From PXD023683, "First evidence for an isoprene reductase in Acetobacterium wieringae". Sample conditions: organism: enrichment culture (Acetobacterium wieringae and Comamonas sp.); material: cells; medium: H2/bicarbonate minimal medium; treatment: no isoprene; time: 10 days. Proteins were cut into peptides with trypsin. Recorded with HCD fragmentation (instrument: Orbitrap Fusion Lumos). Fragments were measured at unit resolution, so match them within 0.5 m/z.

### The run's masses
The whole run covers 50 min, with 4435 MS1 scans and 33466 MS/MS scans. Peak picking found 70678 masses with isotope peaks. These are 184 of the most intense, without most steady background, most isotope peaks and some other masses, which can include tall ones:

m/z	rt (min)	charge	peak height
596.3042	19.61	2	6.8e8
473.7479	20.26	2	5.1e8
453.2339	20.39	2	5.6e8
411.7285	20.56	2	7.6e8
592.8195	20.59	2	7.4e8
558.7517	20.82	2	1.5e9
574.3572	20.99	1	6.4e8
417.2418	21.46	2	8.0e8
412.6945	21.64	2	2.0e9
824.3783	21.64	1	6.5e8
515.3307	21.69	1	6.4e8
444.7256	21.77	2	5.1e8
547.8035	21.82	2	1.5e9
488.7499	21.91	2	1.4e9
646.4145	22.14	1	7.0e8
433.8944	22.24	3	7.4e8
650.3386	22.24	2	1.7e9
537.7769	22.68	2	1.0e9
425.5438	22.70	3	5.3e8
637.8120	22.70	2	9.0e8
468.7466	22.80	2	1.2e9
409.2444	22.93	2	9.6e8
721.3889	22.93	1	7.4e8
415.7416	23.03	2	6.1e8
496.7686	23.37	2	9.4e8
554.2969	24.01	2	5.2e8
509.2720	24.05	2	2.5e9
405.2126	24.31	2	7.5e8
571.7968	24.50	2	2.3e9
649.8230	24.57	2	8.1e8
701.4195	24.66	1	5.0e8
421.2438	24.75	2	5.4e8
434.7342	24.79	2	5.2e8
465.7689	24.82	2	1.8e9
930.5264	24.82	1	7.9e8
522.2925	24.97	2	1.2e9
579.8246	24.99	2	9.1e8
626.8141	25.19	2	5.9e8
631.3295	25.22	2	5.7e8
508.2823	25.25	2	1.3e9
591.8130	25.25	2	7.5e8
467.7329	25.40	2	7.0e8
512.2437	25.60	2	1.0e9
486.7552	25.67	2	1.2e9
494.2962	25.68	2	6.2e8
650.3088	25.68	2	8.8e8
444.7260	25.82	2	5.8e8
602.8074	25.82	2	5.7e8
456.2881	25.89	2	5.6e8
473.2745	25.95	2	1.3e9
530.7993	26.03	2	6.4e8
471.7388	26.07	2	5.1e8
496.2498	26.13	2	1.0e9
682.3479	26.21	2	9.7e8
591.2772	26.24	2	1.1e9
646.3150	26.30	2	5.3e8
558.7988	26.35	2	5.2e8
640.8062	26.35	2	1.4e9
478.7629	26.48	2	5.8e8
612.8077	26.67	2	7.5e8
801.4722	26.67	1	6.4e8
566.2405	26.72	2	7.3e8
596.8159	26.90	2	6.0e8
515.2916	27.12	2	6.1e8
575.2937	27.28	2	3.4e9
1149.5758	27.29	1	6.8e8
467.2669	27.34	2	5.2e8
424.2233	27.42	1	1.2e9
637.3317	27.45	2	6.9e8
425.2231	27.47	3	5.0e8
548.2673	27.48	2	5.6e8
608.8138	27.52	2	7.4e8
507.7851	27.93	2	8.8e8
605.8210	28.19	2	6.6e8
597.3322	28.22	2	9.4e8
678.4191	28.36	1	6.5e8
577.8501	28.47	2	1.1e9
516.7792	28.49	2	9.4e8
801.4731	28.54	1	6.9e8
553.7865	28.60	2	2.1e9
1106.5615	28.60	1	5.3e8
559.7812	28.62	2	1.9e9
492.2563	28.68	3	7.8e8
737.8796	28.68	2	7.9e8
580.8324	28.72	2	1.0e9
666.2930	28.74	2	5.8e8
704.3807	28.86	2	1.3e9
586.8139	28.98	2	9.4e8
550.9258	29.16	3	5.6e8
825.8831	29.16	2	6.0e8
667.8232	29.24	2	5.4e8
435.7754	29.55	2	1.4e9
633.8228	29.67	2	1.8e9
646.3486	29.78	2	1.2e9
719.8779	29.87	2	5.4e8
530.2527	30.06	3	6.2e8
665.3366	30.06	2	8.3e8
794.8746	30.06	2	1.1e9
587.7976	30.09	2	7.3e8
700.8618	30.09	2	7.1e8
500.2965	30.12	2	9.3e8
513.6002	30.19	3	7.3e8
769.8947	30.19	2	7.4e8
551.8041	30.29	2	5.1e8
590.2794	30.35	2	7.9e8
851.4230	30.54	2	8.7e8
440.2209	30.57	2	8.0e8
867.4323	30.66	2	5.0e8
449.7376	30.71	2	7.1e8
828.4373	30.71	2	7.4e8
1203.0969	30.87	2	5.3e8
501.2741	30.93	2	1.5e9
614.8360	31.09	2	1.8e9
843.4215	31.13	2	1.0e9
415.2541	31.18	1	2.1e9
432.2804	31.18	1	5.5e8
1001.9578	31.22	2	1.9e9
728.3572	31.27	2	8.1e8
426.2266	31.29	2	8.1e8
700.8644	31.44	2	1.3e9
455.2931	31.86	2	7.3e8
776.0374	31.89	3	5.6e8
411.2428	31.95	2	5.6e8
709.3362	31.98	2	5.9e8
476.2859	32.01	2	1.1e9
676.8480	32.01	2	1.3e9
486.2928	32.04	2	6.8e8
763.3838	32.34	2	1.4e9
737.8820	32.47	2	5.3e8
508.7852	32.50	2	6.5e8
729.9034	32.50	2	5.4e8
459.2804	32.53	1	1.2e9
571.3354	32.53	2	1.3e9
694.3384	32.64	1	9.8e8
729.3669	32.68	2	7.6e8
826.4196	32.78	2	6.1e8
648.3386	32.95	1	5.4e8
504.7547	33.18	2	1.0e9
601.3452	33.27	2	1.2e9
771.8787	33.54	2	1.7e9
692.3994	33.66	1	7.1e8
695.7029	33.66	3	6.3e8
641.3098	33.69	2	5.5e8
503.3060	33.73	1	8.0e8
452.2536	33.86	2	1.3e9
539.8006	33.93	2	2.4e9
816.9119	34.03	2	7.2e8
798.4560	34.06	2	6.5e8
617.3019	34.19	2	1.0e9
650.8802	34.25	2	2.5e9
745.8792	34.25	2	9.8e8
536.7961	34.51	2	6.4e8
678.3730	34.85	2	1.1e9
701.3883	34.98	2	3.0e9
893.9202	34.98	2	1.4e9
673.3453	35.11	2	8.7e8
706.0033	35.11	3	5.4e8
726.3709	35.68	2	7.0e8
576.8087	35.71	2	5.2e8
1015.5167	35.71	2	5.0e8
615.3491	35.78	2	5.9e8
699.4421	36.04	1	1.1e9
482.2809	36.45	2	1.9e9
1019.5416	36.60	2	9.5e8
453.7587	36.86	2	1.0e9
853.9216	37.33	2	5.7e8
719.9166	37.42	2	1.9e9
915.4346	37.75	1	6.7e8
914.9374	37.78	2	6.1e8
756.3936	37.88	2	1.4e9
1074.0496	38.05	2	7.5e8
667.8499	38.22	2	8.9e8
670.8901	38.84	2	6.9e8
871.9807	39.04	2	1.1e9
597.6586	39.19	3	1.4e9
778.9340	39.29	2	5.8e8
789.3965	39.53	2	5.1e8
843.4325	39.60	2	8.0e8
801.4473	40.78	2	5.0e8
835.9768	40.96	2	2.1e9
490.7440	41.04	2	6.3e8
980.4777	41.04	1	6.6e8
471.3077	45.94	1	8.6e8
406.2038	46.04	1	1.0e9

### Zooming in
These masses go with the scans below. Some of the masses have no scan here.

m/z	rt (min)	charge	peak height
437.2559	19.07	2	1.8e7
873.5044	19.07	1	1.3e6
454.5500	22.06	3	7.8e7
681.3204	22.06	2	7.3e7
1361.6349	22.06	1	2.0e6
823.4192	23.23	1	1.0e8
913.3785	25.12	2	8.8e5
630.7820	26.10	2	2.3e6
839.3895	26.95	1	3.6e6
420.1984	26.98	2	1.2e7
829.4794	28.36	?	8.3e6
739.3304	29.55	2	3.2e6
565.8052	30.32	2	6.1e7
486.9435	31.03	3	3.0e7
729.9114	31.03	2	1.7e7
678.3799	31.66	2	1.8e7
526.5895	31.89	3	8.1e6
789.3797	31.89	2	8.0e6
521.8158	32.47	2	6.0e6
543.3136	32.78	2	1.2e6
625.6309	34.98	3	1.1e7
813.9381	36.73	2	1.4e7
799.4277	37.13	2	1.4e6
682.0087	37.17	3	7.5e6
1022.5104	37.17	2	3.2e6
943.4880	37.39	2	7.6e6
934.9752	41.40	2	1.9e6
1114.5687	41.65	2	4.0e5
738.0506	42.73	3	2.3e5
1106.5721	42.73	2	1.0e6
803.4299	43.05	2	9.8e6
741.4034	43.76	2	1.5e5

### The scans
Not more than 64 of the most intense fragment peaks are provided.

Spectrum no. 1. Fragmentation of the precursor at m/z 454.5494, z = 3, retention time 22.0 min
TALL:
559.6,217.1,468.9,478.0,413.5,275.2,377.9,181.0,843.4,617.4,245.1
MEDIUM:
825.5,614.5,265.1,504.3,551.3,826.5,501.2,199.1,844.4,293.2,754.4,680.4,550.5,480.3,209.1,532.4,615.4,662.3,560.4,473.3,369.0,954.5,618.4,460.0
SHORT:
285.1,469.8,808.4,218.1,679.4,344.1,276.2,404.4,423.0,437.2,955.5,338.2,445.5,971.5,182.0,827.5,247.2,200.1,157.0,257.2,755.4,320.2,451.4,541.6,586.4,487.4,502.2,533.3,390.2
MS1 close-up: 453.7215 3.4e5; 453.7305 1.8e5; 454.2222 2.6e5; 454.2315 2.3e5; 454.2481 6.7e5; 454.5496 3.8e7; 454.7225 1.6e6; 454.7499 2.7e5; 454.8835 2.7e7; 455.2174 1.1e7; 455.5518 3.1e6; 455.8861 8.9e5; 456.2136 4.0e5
Leading candidate: DEYEAHINDKK
Est. probability: 99%
Peak assignments:
559.6,y9^2
217.1,a2
468.9,y8-H2O^2
478.0,y8^2
413.5,y7^2
275.2,y2
377.9,y6^2
617.4,y5
245.1,b2
825.5,y7
504.3,y4
826.5,y7+i
754.4,y6
954.5,y8 or b8-H2O
618.4,y5+i
404.4,y7-H2O^2
257.2,y2-H2O
755.4,y6+i

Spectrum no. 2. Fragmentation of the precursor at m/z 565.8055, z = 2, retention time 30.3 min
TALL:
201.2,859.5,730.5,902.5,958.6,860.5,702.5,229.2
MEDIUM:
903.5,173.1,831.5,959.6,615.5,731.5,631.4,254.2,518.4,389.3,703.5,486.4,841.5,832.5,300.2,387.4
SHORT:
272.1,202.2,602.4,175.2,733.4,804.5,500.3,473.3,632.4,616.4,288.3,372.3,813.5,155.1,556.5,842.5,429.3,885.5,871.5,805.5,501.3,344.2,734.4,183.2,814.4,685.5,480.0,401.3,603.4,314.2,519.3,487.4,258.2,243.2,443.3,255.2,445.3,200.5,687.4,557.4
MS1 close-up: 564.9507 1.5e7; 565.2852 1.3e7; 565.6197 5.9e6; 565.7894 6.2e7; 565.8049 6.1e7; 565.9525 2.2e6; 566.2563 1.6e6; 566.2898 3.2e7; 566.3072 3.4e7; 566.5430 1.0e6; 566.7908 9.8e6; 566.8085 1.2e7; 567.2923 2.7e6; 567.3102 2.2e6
Leading candidate: ATVEDEVVLR
Est. probability: 99%
Peak assignments:
859.5,y7
730.5,y6
958.6,y8
860.5,y7+i
173.1,b2
959.6,y8+i
615.5,y5
731.5,y6+i
254.2,b3-H2O
486.4,y4
841.5,y7-H2O
387.4,y3
272.1,b3
175.2,y1
616.4,y5+i
288.3,y2
155.1,b2-H2O
480.0,y8^2
401.3,b4
487.4,y4+i

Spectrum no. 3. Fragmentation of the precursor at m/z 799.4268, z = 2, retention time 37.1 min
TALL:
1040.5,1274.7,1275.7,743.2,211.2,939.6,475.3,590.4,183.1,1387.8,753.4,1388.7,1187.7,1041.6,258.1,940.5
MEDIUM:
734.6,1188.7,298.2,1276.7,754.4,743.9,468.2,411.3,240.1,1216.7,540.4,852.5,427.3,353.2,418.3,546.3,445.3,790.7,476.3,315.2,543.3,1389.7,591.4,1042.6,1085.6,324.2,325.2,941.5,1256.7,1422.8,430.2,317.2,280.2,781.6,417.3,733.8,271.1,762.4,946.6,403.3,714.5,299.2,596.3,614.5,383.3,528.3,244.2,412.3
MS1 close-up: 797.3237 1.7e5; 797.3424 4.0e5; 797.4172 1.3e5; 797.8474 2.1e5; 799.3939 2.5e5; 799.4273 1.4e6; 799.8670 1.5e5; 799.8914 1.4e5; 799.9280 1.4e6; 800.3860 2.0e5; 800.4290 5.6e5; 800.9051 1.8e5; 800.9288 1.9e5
Leading candidate: IPLSFTSVYN(deam)GTGIK
Est. probability: 98%
Peak assignments:
1040.5,y10
1274.7,y12
1275.7,y12+i
743.2,y14^2
211.2,b2
939.6,y9
475.3,y5
590.4,y6
183.1,a2
1387.8,y13
753.4,y7
1388.7,y13+i
1187.7,y11
1041.6,y10+i
940.5,y9+i
1188.7,y11+i
754.4,y7+i
411.3,b4
540.4,b5-H2O
852.5,y8
418.3,y4
790.7,parent-H2O^2
476.3,y5+i
591.4,y6+i
324.2,b3
317.2,y3
383.3,a4

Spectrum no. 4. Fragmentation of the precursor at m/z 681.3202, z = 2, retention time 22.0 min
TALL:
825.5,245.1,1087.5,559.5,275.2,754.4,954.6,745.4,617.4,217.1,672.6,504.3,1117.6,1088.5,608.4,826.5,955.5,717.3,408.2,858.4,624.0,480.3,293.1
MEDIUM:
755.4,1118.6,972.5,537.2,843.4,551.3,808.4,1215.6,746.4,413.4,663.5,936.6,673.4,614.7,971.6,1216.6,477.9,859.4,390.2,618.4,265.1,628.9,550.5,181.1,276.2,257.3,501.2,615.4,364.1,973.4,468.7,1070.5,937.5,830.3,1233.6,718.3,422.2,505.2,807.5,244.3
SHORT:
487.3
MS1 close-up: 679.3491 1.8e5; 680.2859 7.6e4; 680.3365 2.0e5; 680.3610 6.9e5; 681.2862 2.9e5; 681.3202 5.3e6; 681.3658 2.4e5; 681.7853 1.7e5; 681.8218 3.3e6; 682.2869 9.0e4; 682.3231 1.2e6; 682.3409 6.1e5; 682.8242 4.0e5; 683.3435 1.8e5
The same neutral mass as scan 1, in a different charge state and at about the same time. The peaks in common include scan 1's b2, y2, y4, y5, y6, y7, y7^2 and y9^2.
Leading candidate: DEYEAHINDKK
Est. probability: 99%
Peak assignments:
825.5,y7
245.1,b2
1087.5,b9
559.5,y9^2
275.2,y2
754.4,y6
954.6,y8
745.4,b6
617.4,y5
217.1,a2
672.6,parent-H2O^2
504.3,y4
1117.6,y9
1088.5,b9+i
608.4,b5 or b10^2
826.5,y7+i
955.5,y8+i
408.2,b3
858.4,b7
624.0,y10^2
755.4,y6+i
1118.6,y9+i
972.5,b8
537.2,b4
808.4,y7-NH3
1215.6,b10
746.4,b6+i
413.4,y7^2
936.6,y8-H2O
1216.6,b10+i
477.9,y8^2 or b8-H2O^2
859.4,b7+i
390.2,b3-H2O or y3
618.4,y5+i
550.5,y9-H2O^2
257.3,y2-H2O
973.4,b8+i
1070.5,b9-NH3
505.2,y4+i
807.5,y7-H2O
487.3,y4-NH3

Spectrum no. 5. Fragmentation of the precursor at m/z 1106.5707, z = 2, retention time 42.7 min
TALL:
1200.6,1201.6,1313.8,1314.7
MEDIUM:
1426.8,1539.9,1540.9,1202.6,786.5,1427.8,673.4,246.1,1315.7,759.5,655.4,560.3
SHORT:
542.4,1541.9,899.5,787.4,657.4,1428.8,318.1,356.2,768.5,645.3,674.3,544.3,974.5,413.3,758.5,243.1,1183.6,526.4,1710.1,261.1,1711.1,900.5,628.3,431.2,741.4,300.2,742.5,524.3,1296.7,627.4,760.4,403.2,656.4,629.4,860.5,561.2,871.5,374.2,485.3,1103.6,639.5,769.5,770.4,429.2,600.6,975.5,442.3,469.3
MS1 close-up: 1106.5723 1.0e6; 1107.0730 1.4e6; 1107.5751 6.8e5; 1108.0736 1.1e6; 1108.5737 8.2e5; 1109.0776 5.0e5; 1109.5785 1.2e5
Leading candidate: EIMEGILILPENTPLGMDAR
Est. probability: 99%
Peak assignments:
1200.6,y11
1201.6,y11+i
1313.8,y12
1314.7,y12+i
1426.8,y13
1539.9,y14
1540.9,y14+i
786.5,b7
1427.8,y13+i
673.4,b6
246.1,y2
759.5,y7
655.4,b6-H2O
560.3,b5
542.4,b5-H2O
899.5,b8
787.4,b7+i
657.4,y12^2
356.2,b3-H2O
768.5,b7-H2O
674.3,b6+i
974.5,y9
758.5,a7
243.1,b2
1183.6,y11-NH3
1710.1,y16
1711.1,y16+i
900.5,b8+i
741.4,y7-H2O
1296.7,y12-NH3
760.4,y7+i
860.5,y8
561.2,b5+i
871.5,a8
374.2,b3
485.3,b4-H2O
1103.6,y10
975.5,y9+i

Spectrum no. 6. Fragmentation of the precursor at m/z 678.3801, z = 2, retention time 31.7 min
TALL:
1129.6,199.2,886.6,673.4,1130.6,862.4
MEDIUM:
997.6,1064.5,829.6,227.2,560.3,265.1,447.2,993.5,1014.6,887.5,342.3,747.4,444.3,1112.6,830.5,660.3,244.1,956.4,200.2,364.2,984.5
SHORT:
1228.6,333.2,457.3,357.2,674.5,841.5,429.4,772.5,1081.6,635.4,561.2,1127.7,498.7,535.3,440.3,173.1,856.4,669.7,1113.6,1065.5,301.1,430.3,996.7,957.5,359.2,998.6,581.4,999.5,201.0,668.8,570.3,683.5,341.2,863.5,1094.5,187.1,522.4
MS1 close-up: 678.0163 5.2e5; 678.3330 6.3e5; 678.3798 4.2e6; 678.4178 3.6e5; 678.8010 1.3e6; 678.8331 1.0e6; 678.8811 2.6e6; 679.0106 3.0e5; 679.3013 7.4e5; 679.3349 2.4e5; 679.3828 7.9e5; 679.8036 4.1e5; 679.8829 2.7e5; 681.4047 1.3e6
Leading candidate: LIDQGGVLLNGEK
Est. probability: 99%
Peak assignments:
1129.6,y11
199.2,a2
886.6,y9
673.4,y6
1130.6,y11+i
997.6,y10-NH3
829.6,y8
227.2,b2
560.3,y5
447.2,y4
1014.6,y10
887.5,y9+i
342.3,b3
1112.6,y11-NH3
830.5,y8+i
333.2,y3
674.5,y6+i
772.5,y7
561.2,y5+i
1113.6,y11-NH3+i
996.7,y10-H2O
998.6,y10-NH3+i
683.5,b7

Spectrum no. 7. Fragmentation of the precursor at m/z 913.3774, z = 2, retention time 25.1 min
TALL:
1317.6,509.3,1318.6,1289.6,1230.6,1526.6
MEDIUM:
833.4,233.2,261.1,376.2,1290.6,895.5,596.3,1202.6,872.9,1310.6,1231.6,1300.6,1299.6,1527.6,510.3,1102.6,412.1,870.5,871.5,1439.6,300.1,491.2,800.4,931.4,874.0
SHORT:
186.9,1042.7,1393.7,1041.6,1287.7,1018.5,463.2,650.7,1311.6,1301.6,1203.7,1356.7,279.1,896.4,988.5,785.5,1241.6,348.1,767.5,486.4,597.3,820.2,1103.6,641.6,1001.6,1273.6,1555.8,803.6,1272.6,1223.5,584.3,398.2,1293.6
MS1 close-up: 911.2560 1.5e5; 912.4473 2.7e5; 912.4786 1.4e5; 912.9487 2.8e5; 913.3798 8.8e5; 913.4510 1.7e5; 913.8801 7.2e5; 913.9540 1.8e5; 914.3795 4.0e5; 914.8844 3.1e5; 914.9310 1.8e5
Leading candidate: DAISESDRNNQSPYDD
Est. probability: 99%
Peak assignments:
1317.6,b12
509.3,y4
1318.6,b12+i
1289.6,a12
1230.6,b11
1526.6,y13
596.3,y5
1310.6,y11
1231.6,b11+i
1300.6,b12-NH3
1299.6,b12-H2O
1527.6,y13+i
510.3,y4+i
1102.6,b10
412.1,y3
1439.6,y12
300.1,b3
491.2,y4-H2O
1311.6,y11+i
1301.6,b12-NH3+i
988.5,b9
597.3,y5+i
1103.6,b10+i
1223.5,y10
1293.6,y11-NH3

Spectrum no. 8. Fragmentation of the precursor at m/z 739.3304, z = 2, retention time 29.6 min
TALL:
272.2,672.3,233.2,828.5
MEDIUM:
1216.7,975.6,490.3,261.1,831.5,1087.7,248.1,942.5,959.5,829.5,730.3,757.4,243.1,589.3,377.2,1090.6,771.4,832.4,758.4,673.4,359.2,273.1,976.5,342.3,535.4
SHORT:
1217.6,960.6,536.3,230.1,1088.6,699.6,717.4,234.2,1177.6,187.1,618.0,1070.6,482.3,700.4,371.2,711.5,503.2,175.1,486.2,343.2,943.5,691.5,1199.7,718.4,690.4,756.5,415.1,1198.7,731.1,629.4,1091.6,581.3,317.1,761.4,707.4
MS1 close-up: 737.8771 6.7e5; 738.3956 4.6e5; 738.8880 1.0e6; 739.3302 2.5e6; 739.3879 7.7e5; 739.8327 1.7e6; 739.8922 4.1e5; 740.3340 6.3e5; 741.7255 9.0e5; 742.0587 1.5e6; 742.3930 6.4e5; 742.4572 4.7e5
Leading candidate: ADNSDFGVGVEDPR
Est. probability: 99%
Peak assignments:
272.2,y2
672.3,y6
828.5,y8
975.6,y9
829.5,y8+i
730.3,parent-H2O^2
589.3,y11^2
1090.6,y10
771.4,y7
673.4,y6+i
976.5,y9+i
1177.6,y11
187.1,b2
371.2,b4-NH3
503.2,b5
175.1,y1
486.2,b5-NH3
707.4,b7

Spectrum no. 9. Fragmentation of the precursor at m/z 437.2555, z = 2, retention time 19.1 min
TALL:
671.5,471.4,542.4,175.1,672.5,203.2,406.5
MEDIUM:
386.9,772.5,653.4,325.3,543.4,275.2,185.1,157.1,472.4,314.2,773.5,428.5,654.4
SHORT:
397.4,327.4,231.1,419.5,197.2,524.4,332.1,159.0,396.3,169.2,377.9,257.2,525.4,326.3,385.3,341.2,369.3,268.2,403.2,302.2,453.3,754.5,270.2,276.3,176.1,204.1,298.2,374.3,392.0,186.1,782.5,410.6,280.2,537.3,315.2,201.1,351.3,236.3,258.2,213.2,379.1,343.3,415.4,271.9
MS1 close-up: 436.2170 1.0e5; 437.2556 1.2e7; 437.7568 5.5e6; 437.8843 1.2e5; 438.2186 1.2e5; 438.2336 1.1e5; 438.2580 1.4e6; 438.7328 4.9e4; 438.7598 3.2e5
Leading candidate: TTEAPVKK
Est. probability: 99%
Peak assignments:
671.5,y6
471.4,y4
542.4,y5
175.1,a2
672.5,y6+i
203.2,b2
386.9,y7^2
772.5,y7
653.4,y6-H2O
543.4,y5+i
275.2,y2
185.1,b2-H2O
472.4,y4+i
314.2,b3-H2O
773.5,y7+i
428.5,parent-H2O^2
327.4,y6-H2O^2
524.4,y5-H2O
332.1,b3
385.3,b4-H2O
403.2,b4
453.3,y4-H2O
754.5,y7-H2O
374.3,y3

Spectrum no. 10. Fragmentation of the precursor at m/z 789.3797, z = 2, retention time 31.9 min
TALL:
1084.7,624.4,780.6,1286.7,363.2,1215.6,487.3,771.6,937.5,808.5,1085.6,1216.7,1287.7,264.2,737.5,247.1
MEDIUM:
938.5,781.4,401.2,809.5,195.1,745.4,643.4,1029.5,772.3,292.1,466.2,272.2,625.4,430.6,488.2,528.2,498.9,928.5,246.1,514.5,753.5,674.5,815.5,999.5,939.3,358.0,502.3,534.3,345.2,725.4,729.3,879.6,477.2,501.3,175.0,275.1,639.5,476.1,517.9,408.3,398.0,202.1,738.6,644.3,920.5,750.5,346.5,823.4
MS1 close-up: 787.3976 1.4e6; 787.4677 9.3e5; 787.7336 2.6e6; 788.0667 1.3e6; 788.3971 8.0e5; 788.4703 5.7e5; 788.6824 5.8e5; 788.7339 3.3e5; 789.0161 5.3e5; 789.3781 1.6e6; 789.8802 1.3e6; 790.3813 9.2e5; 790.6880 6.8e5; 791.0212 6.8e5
Leading candidate: QYAMFEAIHGSAPR
Est. probability: 99%
Peak assignments:
1084.7,y10
624.4,y6
780.6,parent-H2O^2
1286.7,y12
363.2,b3
1215.6,y11
487.3,y5
937.5,y9
808.5,y8
1085.6,y10+i
1216.7,y11+i
1287.7,y12+i
264.2,a2
737.5,y7
938.5,y9+i
809.5,y8+i
292.1,b2
466.2,a4
272.2,y2
625.4,y6+i
488.2,y5+i
345.2,b3-H2O
725.4,y13^2
477.2,b4-NH3
275.1,b2-NH3
738.6,y7+i
823.4,b7-H2O

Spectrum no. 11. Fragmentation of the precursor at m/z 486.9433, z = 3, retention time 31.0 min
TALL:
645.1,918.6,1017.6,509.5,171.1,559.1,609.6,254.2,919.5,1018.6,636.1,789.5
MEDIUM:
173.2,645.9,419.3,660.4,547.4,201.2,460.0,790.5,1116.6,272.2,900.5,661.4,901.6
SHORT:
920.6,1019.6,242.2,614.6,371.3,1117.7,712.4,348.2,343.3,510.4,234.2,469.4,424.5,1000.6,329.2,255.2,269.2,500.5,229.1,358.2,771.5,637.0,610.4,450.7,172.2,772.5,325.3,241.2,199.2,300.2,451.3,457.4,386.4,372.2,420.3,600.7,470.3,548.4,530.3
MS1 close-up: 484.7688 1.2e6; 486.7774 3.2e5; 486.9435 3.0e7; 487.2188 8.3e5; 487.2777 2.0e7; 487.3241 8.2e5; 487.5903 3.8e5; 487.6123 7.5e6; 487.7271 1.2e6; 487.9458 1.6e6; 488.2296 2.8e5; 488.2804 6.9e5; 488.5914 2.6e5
Leading candidate: AVATVVEELKANSK
Est. probability: 99%
Peak assignments:
645.1,y12^2
918.6,y8
1017.6,y9
509.5,y9^2
171.1,b2
559.1,y10^2
609.6,y11^2
919.5,y8+i
1018.6,y9+i
789.5,y7
419.3,y4
660.4,y6
547.4,y5
460.0,y8^2
790.5,y7+i
1116.6,y10
900.5,y8-H2O
661.4,y6+i
242.2,b3
1117.7,y10+i
348.2,y3
343.3,b4
234.2,y2
1000.6,y9-NH3
325.3,b4-H2O
420.3,y4+i
548.4,y5+i

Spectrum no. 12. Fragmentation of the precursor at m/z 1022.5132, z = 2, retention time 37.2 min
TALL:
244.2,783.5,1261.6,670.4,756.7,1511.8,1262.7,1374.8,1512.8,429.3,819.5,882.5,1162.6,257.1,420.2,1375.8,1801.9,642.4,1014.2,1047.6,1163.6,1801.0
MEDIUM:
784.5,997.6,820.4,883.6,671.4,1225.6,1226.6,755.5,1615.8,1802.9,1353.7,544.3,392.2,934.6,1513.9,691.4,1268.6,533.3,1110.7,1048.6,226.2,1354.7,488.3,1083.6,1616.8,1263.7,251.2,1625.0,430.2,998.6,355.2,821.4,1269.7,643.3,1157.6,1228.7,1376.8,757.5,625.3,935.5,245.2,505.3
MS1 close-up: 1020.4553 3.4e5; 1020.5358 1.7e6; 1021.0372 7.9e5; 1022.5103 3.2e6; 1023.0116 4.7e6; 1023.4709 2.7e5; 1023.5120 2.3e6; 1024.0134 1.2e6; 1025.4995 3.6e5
Leading candidate: GAQYLHLVDLDGAFDGQPK
Est. probability: 99%
Peak assignments:
244.2,y2
783.5,b7
1261.6,y12
670.4,b6
756.7,y14^2
1511.8,y14
1262.7,y12+i
1374.8,y13
1512.8,y14+i
429.3,y4
819.5,y8
882.5,b8
1162.6,y11
257.1,b3
420.2,b4
1375.8,y13+i
1801.9,b17+i
1047.6,y10
1163.6,y11+i
1801.0,b17
784.5,b7+i
997.6,b9
820.4,y8+i
883.6,b8+i
671.4,b6+i
1225.6,b11
1226.6,b11+i
755.5,a7
1615.8,b15
1353.7,b13
544.3,y5
392.2,a4
934.6,y9
691.4,y6
533.3,b5
1110.7,b10
1048.6,y10+i
226.2,y2-H2O
1354.7,b13+i
1616.8,b15+i
1625.0,y15
430.2,y4+i
998.6,b9+i
355.2,y3-NH3
935.5,y9+i
505.3,a5

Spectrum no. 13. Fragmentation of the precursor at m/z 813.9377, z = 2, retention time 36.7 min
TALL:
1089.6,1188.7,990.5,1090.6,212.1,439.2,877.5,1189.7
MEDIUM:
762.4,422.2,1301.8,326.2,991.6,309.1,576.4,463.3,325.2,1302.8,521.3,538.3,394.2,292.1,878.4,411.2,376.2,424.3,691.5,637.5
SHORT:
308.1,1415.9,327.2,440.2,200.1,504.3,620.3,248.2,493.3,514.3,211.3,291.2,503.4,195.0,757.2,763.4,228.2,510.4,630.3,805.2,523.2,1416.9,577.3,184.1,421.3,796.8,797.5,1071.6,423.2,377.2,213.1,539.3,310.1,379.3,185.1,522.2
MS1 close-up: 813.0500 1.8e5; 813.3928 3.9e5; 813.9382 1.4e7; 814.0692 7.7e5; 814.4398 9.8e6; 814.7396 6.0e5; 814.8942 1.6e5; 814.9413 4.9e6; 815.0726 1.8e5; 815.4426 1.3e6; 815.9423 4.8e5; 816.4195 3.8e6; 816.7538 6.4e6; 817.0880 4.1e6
Leading candidate: NPNLVVLDADLSGATK
Est. probability: 99%
Peak assignments:
1089.6,y11
1188.7,y12
990.5,y10
1090.6,y11+i
212.1,b2
439.2,b4
877.5,y9
1189.7,y12+i
762.4,y8
422.2,b4-NH3
1301.8,y13
326.2,b3
991.6,y10+i
309.1,b3-NH3
576.4,y6
463.3,y5
1302.8,y13+i
521.3,b5-NH3
538.3,b5
878.4,y9+i
411.2,a4
376.2,y4
691.5,y7
637.5,b6
308.1,b3-H2O
1415.9,y14
440.2,b4+i
620.3,b6-NH3
248.2,y2
195.0,b2-NH3
757.2,y15^2
763.4,y8+i
510.4,a5
1416.9,y14+i
577.3,y6+i
184.1,a2
421.3,b4-H2O
1071.6,y11-H2O
423.2,b4-NH3+i
377.2,y4+i
539.3,b5+i
522.2,b5-NH3+i

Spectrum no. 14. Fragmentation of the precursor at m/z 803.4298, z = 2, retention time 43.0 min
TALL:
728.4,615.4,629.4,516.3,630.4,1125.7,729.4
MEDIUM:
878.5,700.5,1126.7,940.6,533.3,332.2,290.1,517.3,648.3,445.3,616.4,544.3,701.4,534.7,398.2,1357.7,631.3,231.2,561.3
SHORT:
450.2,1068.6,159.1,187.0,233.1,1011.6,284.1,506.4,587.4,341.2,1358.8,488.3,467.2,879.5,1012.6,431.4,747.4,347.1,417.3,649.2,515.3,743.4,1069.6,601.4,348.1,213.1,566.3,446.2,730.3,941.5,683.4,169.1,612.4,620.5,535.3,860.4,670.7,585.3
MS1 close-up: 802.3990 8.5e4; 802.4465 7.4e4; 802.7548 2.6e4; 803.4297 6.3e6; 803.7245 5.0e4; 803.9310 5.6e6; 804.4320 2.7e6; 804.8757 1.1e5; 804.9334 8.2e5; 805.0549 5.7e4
Leading candidate: VPAYLAIPDAGGYSVL
Est. probability: 99%
Peak assignments:
728.4,b7
615.4,b6
516.3,a5
1125.7,b12
729.4,b7+i
878.5,y9
700.5,a7
1126.7,b12+i
940.6,b9
648.3,y7-H2O
616.4,b6+i
544.3,b5
1357.7,b14-H2O
231.2,y2
1068.6,b11
1011.6,b10
587.4,a6
1358.8,b14-H2O+i
879.5,y9+i
1012.6,b10+i
431.4,b4
649.2,y7-H2O+i
1069.6,b11+i
213.1,y2-H2O
941.5,b9+i
169.1,a2
860.4,y9-H2O

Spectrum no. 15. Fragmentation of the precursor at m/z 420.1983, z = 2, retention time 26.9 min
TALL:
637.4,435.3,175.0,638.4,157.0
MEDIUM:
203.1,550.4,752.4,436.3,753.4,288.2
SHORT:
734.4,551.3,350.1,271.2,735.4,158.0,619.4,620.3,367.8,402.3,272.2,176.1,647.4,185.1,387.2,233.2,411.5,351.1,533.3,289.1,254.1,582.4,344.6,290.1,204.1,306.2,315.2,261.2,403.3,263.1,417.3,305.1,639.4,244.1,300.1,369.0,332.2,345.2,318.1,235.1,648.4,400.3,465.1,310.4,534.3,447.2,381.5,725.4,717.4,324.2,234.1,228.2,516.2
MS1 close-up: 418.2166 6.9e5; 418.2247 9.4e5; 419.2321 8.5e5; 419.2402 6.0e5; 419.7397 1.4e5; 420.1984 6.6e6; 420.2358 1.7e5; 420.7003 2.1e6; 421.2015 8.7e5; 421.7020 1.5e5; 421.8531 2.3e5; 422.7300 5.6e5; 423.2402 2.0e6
Leading candidate: SDSDFIR
Est. probability: 99%
Peak assignments:
637.4,y5
435.3,y3
175.0,a2 or y1
638.4,y5+i
157.0,y1-H2O
203.1,b2
550.4,y4
752.4,y6
436.3,y3+i
753.4,y6+i
288.2,y2
734.4,y6-H2O
551.3,y4+i
271.2,y2-NH3
619.4,y5-H2O
647.4,b6-H2O
185.1,b2-H2O
387.2,b4-H2O
533.3,y4-NH3
290.1,b3
648.4,b6-H2O+i

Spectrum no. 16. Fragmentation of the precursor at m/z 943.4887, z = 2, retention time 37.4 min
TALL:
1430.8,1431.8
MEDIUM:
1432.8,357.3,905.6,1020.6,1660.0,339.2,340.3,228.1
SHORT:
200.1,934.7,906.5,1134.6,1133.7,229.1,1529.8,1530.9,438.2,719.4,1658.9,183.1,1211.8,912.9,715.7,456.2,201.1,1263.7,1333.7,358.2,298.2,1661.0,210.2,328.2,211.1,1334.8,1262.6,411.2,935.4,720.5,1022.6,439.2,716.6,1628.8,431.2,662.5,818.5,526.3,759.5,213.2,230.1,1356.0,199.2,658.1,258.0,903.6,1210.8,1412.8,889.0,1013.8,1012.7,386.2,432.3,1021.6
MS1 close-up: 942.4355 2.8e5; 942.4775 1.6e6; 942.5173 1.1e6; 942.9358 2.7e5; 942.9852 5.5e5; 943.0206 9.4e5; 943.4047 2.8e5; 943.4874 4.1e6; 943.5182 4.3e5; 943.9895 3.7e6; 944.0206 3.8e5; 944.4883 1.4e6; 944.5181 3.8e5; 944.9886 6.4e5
Leading candidate: QVEVPAEIDSVGSLGVMR
Est. probability: 99%
Peak assignments:
1430.8,y14
1431.8,y14+i
357.3,b3
905.6,y9
1020.6,y10
339.2,b3-H2O
228.1,b2
200.1,a2
934.7,parent-H2O^2
906.5,y9+i
1133.7,y11
1529.8,y15
1530.9,y15+i
438.2,b4-H2O
719.4,y7
1658.9,y16
456.2,b4
1333.7,y13
358.2,b3+i
210.2,b2-H2O
1334.8,y13+i
1262.6,y12
720.5,y7+i
662.5,y6
818.5,y8
1412.8,y14-H2O
1021.6,y10+i

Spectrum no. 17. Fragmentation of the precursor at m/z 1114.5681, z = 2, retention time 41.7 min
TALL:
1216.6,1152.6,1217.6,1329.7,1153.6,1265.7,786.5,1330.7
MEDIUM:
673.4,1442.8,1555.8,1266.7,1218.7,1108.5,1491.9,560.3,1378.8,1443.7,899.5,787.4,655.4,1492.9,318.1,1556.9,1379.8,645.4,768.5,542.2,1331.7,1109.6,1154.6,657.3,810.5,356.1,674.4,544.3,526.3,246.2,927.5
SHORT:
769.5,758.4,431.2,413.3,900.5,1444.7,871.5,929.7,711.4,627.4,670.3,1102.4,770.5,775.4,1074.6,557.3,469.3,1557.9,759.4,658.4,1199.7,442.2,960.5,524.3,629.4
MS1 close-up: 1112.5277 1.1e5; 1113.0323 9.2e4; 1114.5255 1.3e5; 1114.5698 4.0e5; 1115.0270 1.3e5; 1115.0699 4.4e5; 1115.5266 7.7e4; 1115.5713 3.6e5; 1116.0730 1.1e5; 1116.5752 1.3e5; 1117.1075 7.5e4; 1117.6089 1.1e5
Against scan 5, the neutral mass is about 15.99 Da heavier. Shared peaks include that scan's b5, b6, b7, b8 and y2. Shifted by that mass: scan 5's y7 to 775.4, y11 to 1216.6, y12 to 1329.7, y13 to 1442.8, y14 to 1555.8.
Leading candidate: EIMEGILILPENTPLGM(ox)DAR
Est. probability: 90%
Peak assignments:
1216.6,y11
1217.6,y11+i
1329.7,y12
786.5,b7
1330.7,y12+i
673.4,b6
1442.8,y13
1555.8,y14
560.3,b5
1443.7,y13+i
899.5,b8
787.4,b7+i
655.4,b6-H2O
1556.9,y14+i
645.4,a6
768.5,b7-H2O
542.2,b5-H2O
356.1,b3-H2O
674.4,b6+i
246.2,y2
758.4,a7
900.5,b8+i
871.5,a8
1102.4,y10-NH3
775.4,y7
1199.7,y11-NH3

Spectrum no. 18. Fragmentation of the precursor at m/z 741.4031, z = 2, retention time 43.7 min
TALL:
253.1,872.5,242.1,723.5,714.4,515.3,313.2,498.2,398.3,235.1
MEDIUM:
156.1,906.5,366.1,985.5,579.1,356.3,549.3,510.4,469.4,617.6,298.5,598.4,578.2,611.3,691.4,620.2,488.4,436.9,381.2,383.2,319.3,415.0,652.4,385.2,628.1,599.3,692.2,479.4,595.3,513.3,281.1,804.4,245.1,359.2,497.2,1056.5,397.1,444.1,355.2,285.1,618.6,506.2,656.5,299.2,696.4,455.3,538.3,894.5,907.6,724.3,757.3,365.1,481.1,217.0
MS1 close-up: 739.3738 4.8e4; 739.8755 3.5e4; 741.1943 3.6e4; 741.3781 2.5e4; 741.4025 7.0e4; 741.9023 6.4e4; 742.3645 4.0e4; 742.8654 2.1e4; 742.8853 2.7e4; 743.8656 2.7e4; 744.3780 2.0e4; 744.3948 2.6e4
Leading candidate: AGIALADLDYIIPH
Est. probability: 99%
Peak assignments:
253.1,y2
242.1,b3
313.2,b4
398.3,a5
235.1,y2-H2O
156.1,y1
366.1,y3
985.5,y8 or b10-H2O
497.2,b6
1056.5,y9
285.1,a4
757.3,y6

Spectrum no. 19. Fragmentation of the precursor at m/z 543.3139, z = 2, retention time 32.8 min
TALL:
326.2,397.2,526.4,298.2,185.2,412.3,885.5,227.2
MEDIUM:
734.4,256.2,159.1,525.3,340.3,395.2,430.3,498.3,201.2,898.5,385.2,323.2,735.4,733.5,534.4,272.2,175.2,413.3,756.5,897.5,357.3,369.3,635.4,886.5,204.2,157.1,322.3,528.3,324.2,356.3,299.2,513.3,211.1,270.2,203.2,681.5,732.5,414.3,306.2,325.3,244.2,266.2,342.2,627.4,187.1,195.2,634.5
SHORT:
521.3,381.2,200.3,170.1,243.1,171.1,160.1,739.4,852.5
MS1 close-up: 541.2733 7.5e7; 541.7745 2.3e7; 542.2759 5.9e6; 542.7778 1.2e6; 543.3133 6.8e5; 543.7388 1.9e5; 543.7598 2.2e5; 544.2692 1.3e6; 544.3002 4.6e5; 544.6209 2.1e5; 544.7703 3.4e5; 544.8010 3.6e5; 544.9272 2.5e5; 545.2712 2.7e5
Leading candidate: unidentified

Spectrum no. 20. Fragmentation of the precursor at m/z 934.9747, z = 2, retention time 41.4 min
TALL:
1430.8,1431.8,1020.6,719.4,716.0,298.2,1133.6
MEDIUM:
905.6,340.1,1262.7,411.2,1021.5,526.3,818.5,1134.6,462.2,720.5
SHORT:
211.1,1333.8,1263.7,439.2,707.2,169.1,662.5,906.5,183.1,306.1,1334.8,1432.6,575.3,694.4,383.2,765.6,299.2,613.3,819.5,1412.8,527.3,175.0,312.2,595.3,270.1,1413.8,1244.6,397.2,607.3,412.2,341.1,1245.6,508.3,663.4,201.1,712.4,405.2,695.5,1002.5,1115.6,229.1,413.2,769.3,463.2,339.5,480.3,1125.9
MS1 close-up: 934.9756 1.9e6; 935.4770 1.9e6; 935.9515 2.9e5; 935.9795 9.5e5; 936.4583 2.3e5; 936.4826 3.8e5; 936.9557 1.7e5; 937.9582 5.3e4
Against scan 16, this peptide measures about 17.03 Da lighter. Recurring here: scan 16's y7, y8, y9, y10, y11, y12, y13 and y14. Shifted by that mass: scan 16's b2 to 211.1, b3 to 340.1, b4 to 439.2.
Leading candidate: (pyro)-QVEVPAEIDSVGSLGVMR
Est. probability: 99%
Peak assignments:
1430.8,y14
1431.8,y14+i
1020.6,y10
719.4,y7
716.0,y14^2
1133.6,y11
905.6,y9
340.1,b3
1262.7,y12
411.2,a4
1021.5,y10+i
818.5,y8
1134.6,y11+i
462.2,y4
720.5,y7+i
211.1,b2
1333.8,y13
1263.7,y12+i
439.2,b4
662.5,y6
906.5,y9+i
183.1,a2
306.1,y2
1334.8,y13+i
575.3,y5
765.6,y15^2
819.5,y8+i
1412.8,y14-H2O
175.0,y1
312.2,a3
1244.6,y12-H2O
607.3,b6
508.3,a5
663.4,y6+i
405.2,y3
1002.5,y10-H2O
1115.6,y11-H2O
463.2,y4+i

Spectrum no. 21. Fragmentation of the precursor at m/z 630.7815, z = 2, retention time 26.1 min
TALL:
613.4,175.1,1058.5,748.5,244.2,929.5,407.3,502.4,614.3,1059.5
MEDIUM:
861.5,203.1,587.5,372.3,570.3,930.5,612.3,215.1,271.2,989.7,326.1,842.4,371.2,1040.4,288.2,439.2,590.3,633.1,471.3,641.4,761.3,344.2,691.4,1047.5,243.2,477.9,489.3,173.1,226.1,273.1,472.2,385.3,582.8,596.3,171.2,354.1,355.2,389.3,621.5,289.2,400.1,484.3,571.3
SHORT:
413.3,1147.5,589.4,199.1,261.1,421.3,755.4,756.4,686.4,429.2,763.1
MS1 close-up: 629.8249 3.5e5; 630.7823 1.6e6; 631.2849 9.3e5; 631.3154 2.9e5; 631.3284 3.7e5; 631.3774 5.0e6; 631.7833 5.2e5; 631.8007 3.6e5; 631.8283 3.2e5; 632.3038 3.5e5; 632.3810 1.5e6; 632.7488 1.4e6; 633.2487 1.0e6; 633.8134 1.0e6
Leading candidate: AMESSNAYYPK
Est. probability: 99%
Peak assignments:
175.1,a2
1058.5,y9
244.2,y2
929.5,y8
407.3,y3
1059.5,y9+i
203.1,b2
570.3,y4
930.5,y8+i
842.4,y7
641.4,y5
691.4,b7
389.3,y3-H2O
571.3,y4+i
755.4,y6

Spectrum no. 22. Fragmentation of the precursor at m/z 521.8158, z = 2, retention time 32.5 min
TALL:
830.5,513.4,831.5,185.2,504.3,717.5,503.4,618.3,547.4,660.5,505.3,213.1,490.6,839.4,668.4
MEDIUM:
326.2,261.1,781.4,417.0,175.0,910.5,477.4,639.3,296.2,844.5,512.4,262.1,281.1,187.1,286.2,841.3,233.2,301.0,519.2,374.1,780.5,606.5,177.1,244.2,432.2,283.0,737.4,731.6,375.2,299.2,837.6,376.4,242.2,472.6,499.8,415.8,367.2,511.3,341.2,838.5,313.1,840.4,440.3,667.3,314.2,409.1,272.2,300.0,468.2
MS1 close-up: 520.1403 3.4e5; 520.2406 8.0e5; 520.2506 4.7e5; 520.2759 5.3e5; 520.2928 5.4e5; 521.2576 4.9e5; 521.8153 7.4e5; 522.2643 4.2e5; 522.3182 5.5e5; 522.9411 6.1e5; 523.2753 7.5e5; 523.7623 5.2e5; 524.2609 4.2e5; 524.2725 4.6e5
Leading candidate: IVLVINESR
Est. probability: 85%
Peak assignments:
830.5,y7
185.2,a2
717.5,y6
618.3,y5
213.1,b2
326.2,b3
781.4,b7
175.0,y1
262.1,y2
374.1,y3-NH3
415.8,y7^2

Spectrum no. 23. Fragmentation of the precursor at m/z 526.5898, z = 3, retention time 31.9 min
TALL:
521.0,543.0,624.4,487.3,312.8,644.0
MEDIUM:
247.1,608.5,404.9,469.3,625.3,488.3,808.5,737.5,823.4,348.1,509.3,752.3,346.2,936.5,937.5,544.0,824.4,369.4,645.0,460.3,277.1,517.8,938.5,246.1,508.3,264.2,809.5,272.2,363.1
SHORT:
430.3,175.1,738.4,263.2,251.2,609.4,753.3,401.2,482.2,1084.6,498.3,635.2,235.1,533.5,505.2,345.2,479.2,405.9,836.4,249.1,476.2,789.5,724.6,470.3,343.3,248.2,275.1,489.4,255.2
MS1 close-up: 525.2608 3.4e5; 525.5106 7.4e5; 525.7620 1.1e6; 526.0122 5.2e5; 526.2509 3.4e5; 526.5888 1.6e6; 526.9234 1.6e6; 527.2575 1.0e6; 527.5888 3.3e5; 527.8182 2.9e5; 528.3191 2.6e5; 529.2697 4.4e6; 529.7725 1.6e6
Same neutral mass as scan 10, at another charge and at about the same time. Recurring here: scan 10's b3, y2, y5, y6, y7, y8 and y10.
Leading candidate: QYAMFEAIHGSAPR
Est. probability: 99%
Peak assignments:
521.0,parent-H2O^3
543.0,y10^2
624.4,y6
487.3,y5
312.8,y6^2
644.0,y12^2
608.5,y11^2
404.9,y8^2
469.3,y9^2 or y5-H2O
625.3,y6+i
488.3,y5+i
808.5,y8
737.5,y7
823.4,b7-H2O
752.3,b6-H2O
346.2,b3-NH3
369.4,y7^2
460.3,y9-H2O^2
264.2,a2
809.5,y8+i
272.2,y2
363.1,b3
430.3,y4
175.1,y1
738.4,y7+i
1084.6,y10
345.2,b3-H2O
476.2,b4-H2O
343.3,y3
275.1,b2-NH3
255.2,y2-NH3

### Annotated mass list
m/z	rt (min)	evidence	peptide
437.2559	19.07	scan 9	TTEAPVKK
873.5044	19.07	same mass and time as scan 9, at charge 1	TTEAPVKK
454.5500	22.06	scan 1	DEYEAHINDKK
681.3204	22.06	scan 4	DEYEAHINDKK
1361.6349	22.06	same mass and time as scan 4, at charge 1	DEYEAHINDKK
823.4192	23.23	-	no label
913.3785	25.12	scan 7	DAISESDRNNQSPYDD
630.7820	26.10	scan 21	AMESSNAYYPK
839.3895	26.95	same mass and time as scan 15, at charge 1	SDSDFIR
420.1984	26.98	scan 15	SDSDFIR
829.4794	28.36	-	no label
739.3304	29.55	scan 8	ADNSDFGVGVEDPR
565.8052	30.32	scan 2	ATVEDEVVLR
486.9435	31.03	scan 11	AVATVVEELKANSK
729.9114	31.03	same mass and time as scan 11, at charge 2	AVATVVEELKANSK
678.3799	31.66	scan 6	LIDQGGVLLNGEK
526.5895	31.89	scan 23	QYAMFEAIHGSAPR
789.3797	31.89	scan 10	QYAMFEAIHGSAPR
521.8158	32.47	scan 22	IVLVINESR
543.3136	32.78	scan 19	no label
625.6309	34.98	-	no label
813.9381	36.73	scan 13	NPNLVVLDADLSGATK
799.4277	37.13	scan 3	IPLSFTSVYN(deam)GTGIK
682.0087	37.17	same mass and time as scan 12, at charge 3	GAQYLHLVDLDGAFDGQPK
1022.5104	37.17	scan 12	GAQYLHLVDLDGAFDGQPK
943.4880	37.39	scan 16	QVEVPAEIDSVGSLGVMR
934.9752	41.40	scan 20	(pyro)-QVEVPAEIDSVGSLGVMR
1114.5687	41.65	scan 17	EIMEGILILPENTPLGM(ox)DAR
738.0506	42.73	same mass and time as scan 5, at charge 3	EIMEGILILPENTPLGMDAR
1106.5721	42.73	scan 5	EIMEGILILPENTPLGMDAR
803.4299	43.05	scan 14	VPAYLAIPDAGGYSVL
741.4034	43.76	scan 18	AGIALADLDYIIPH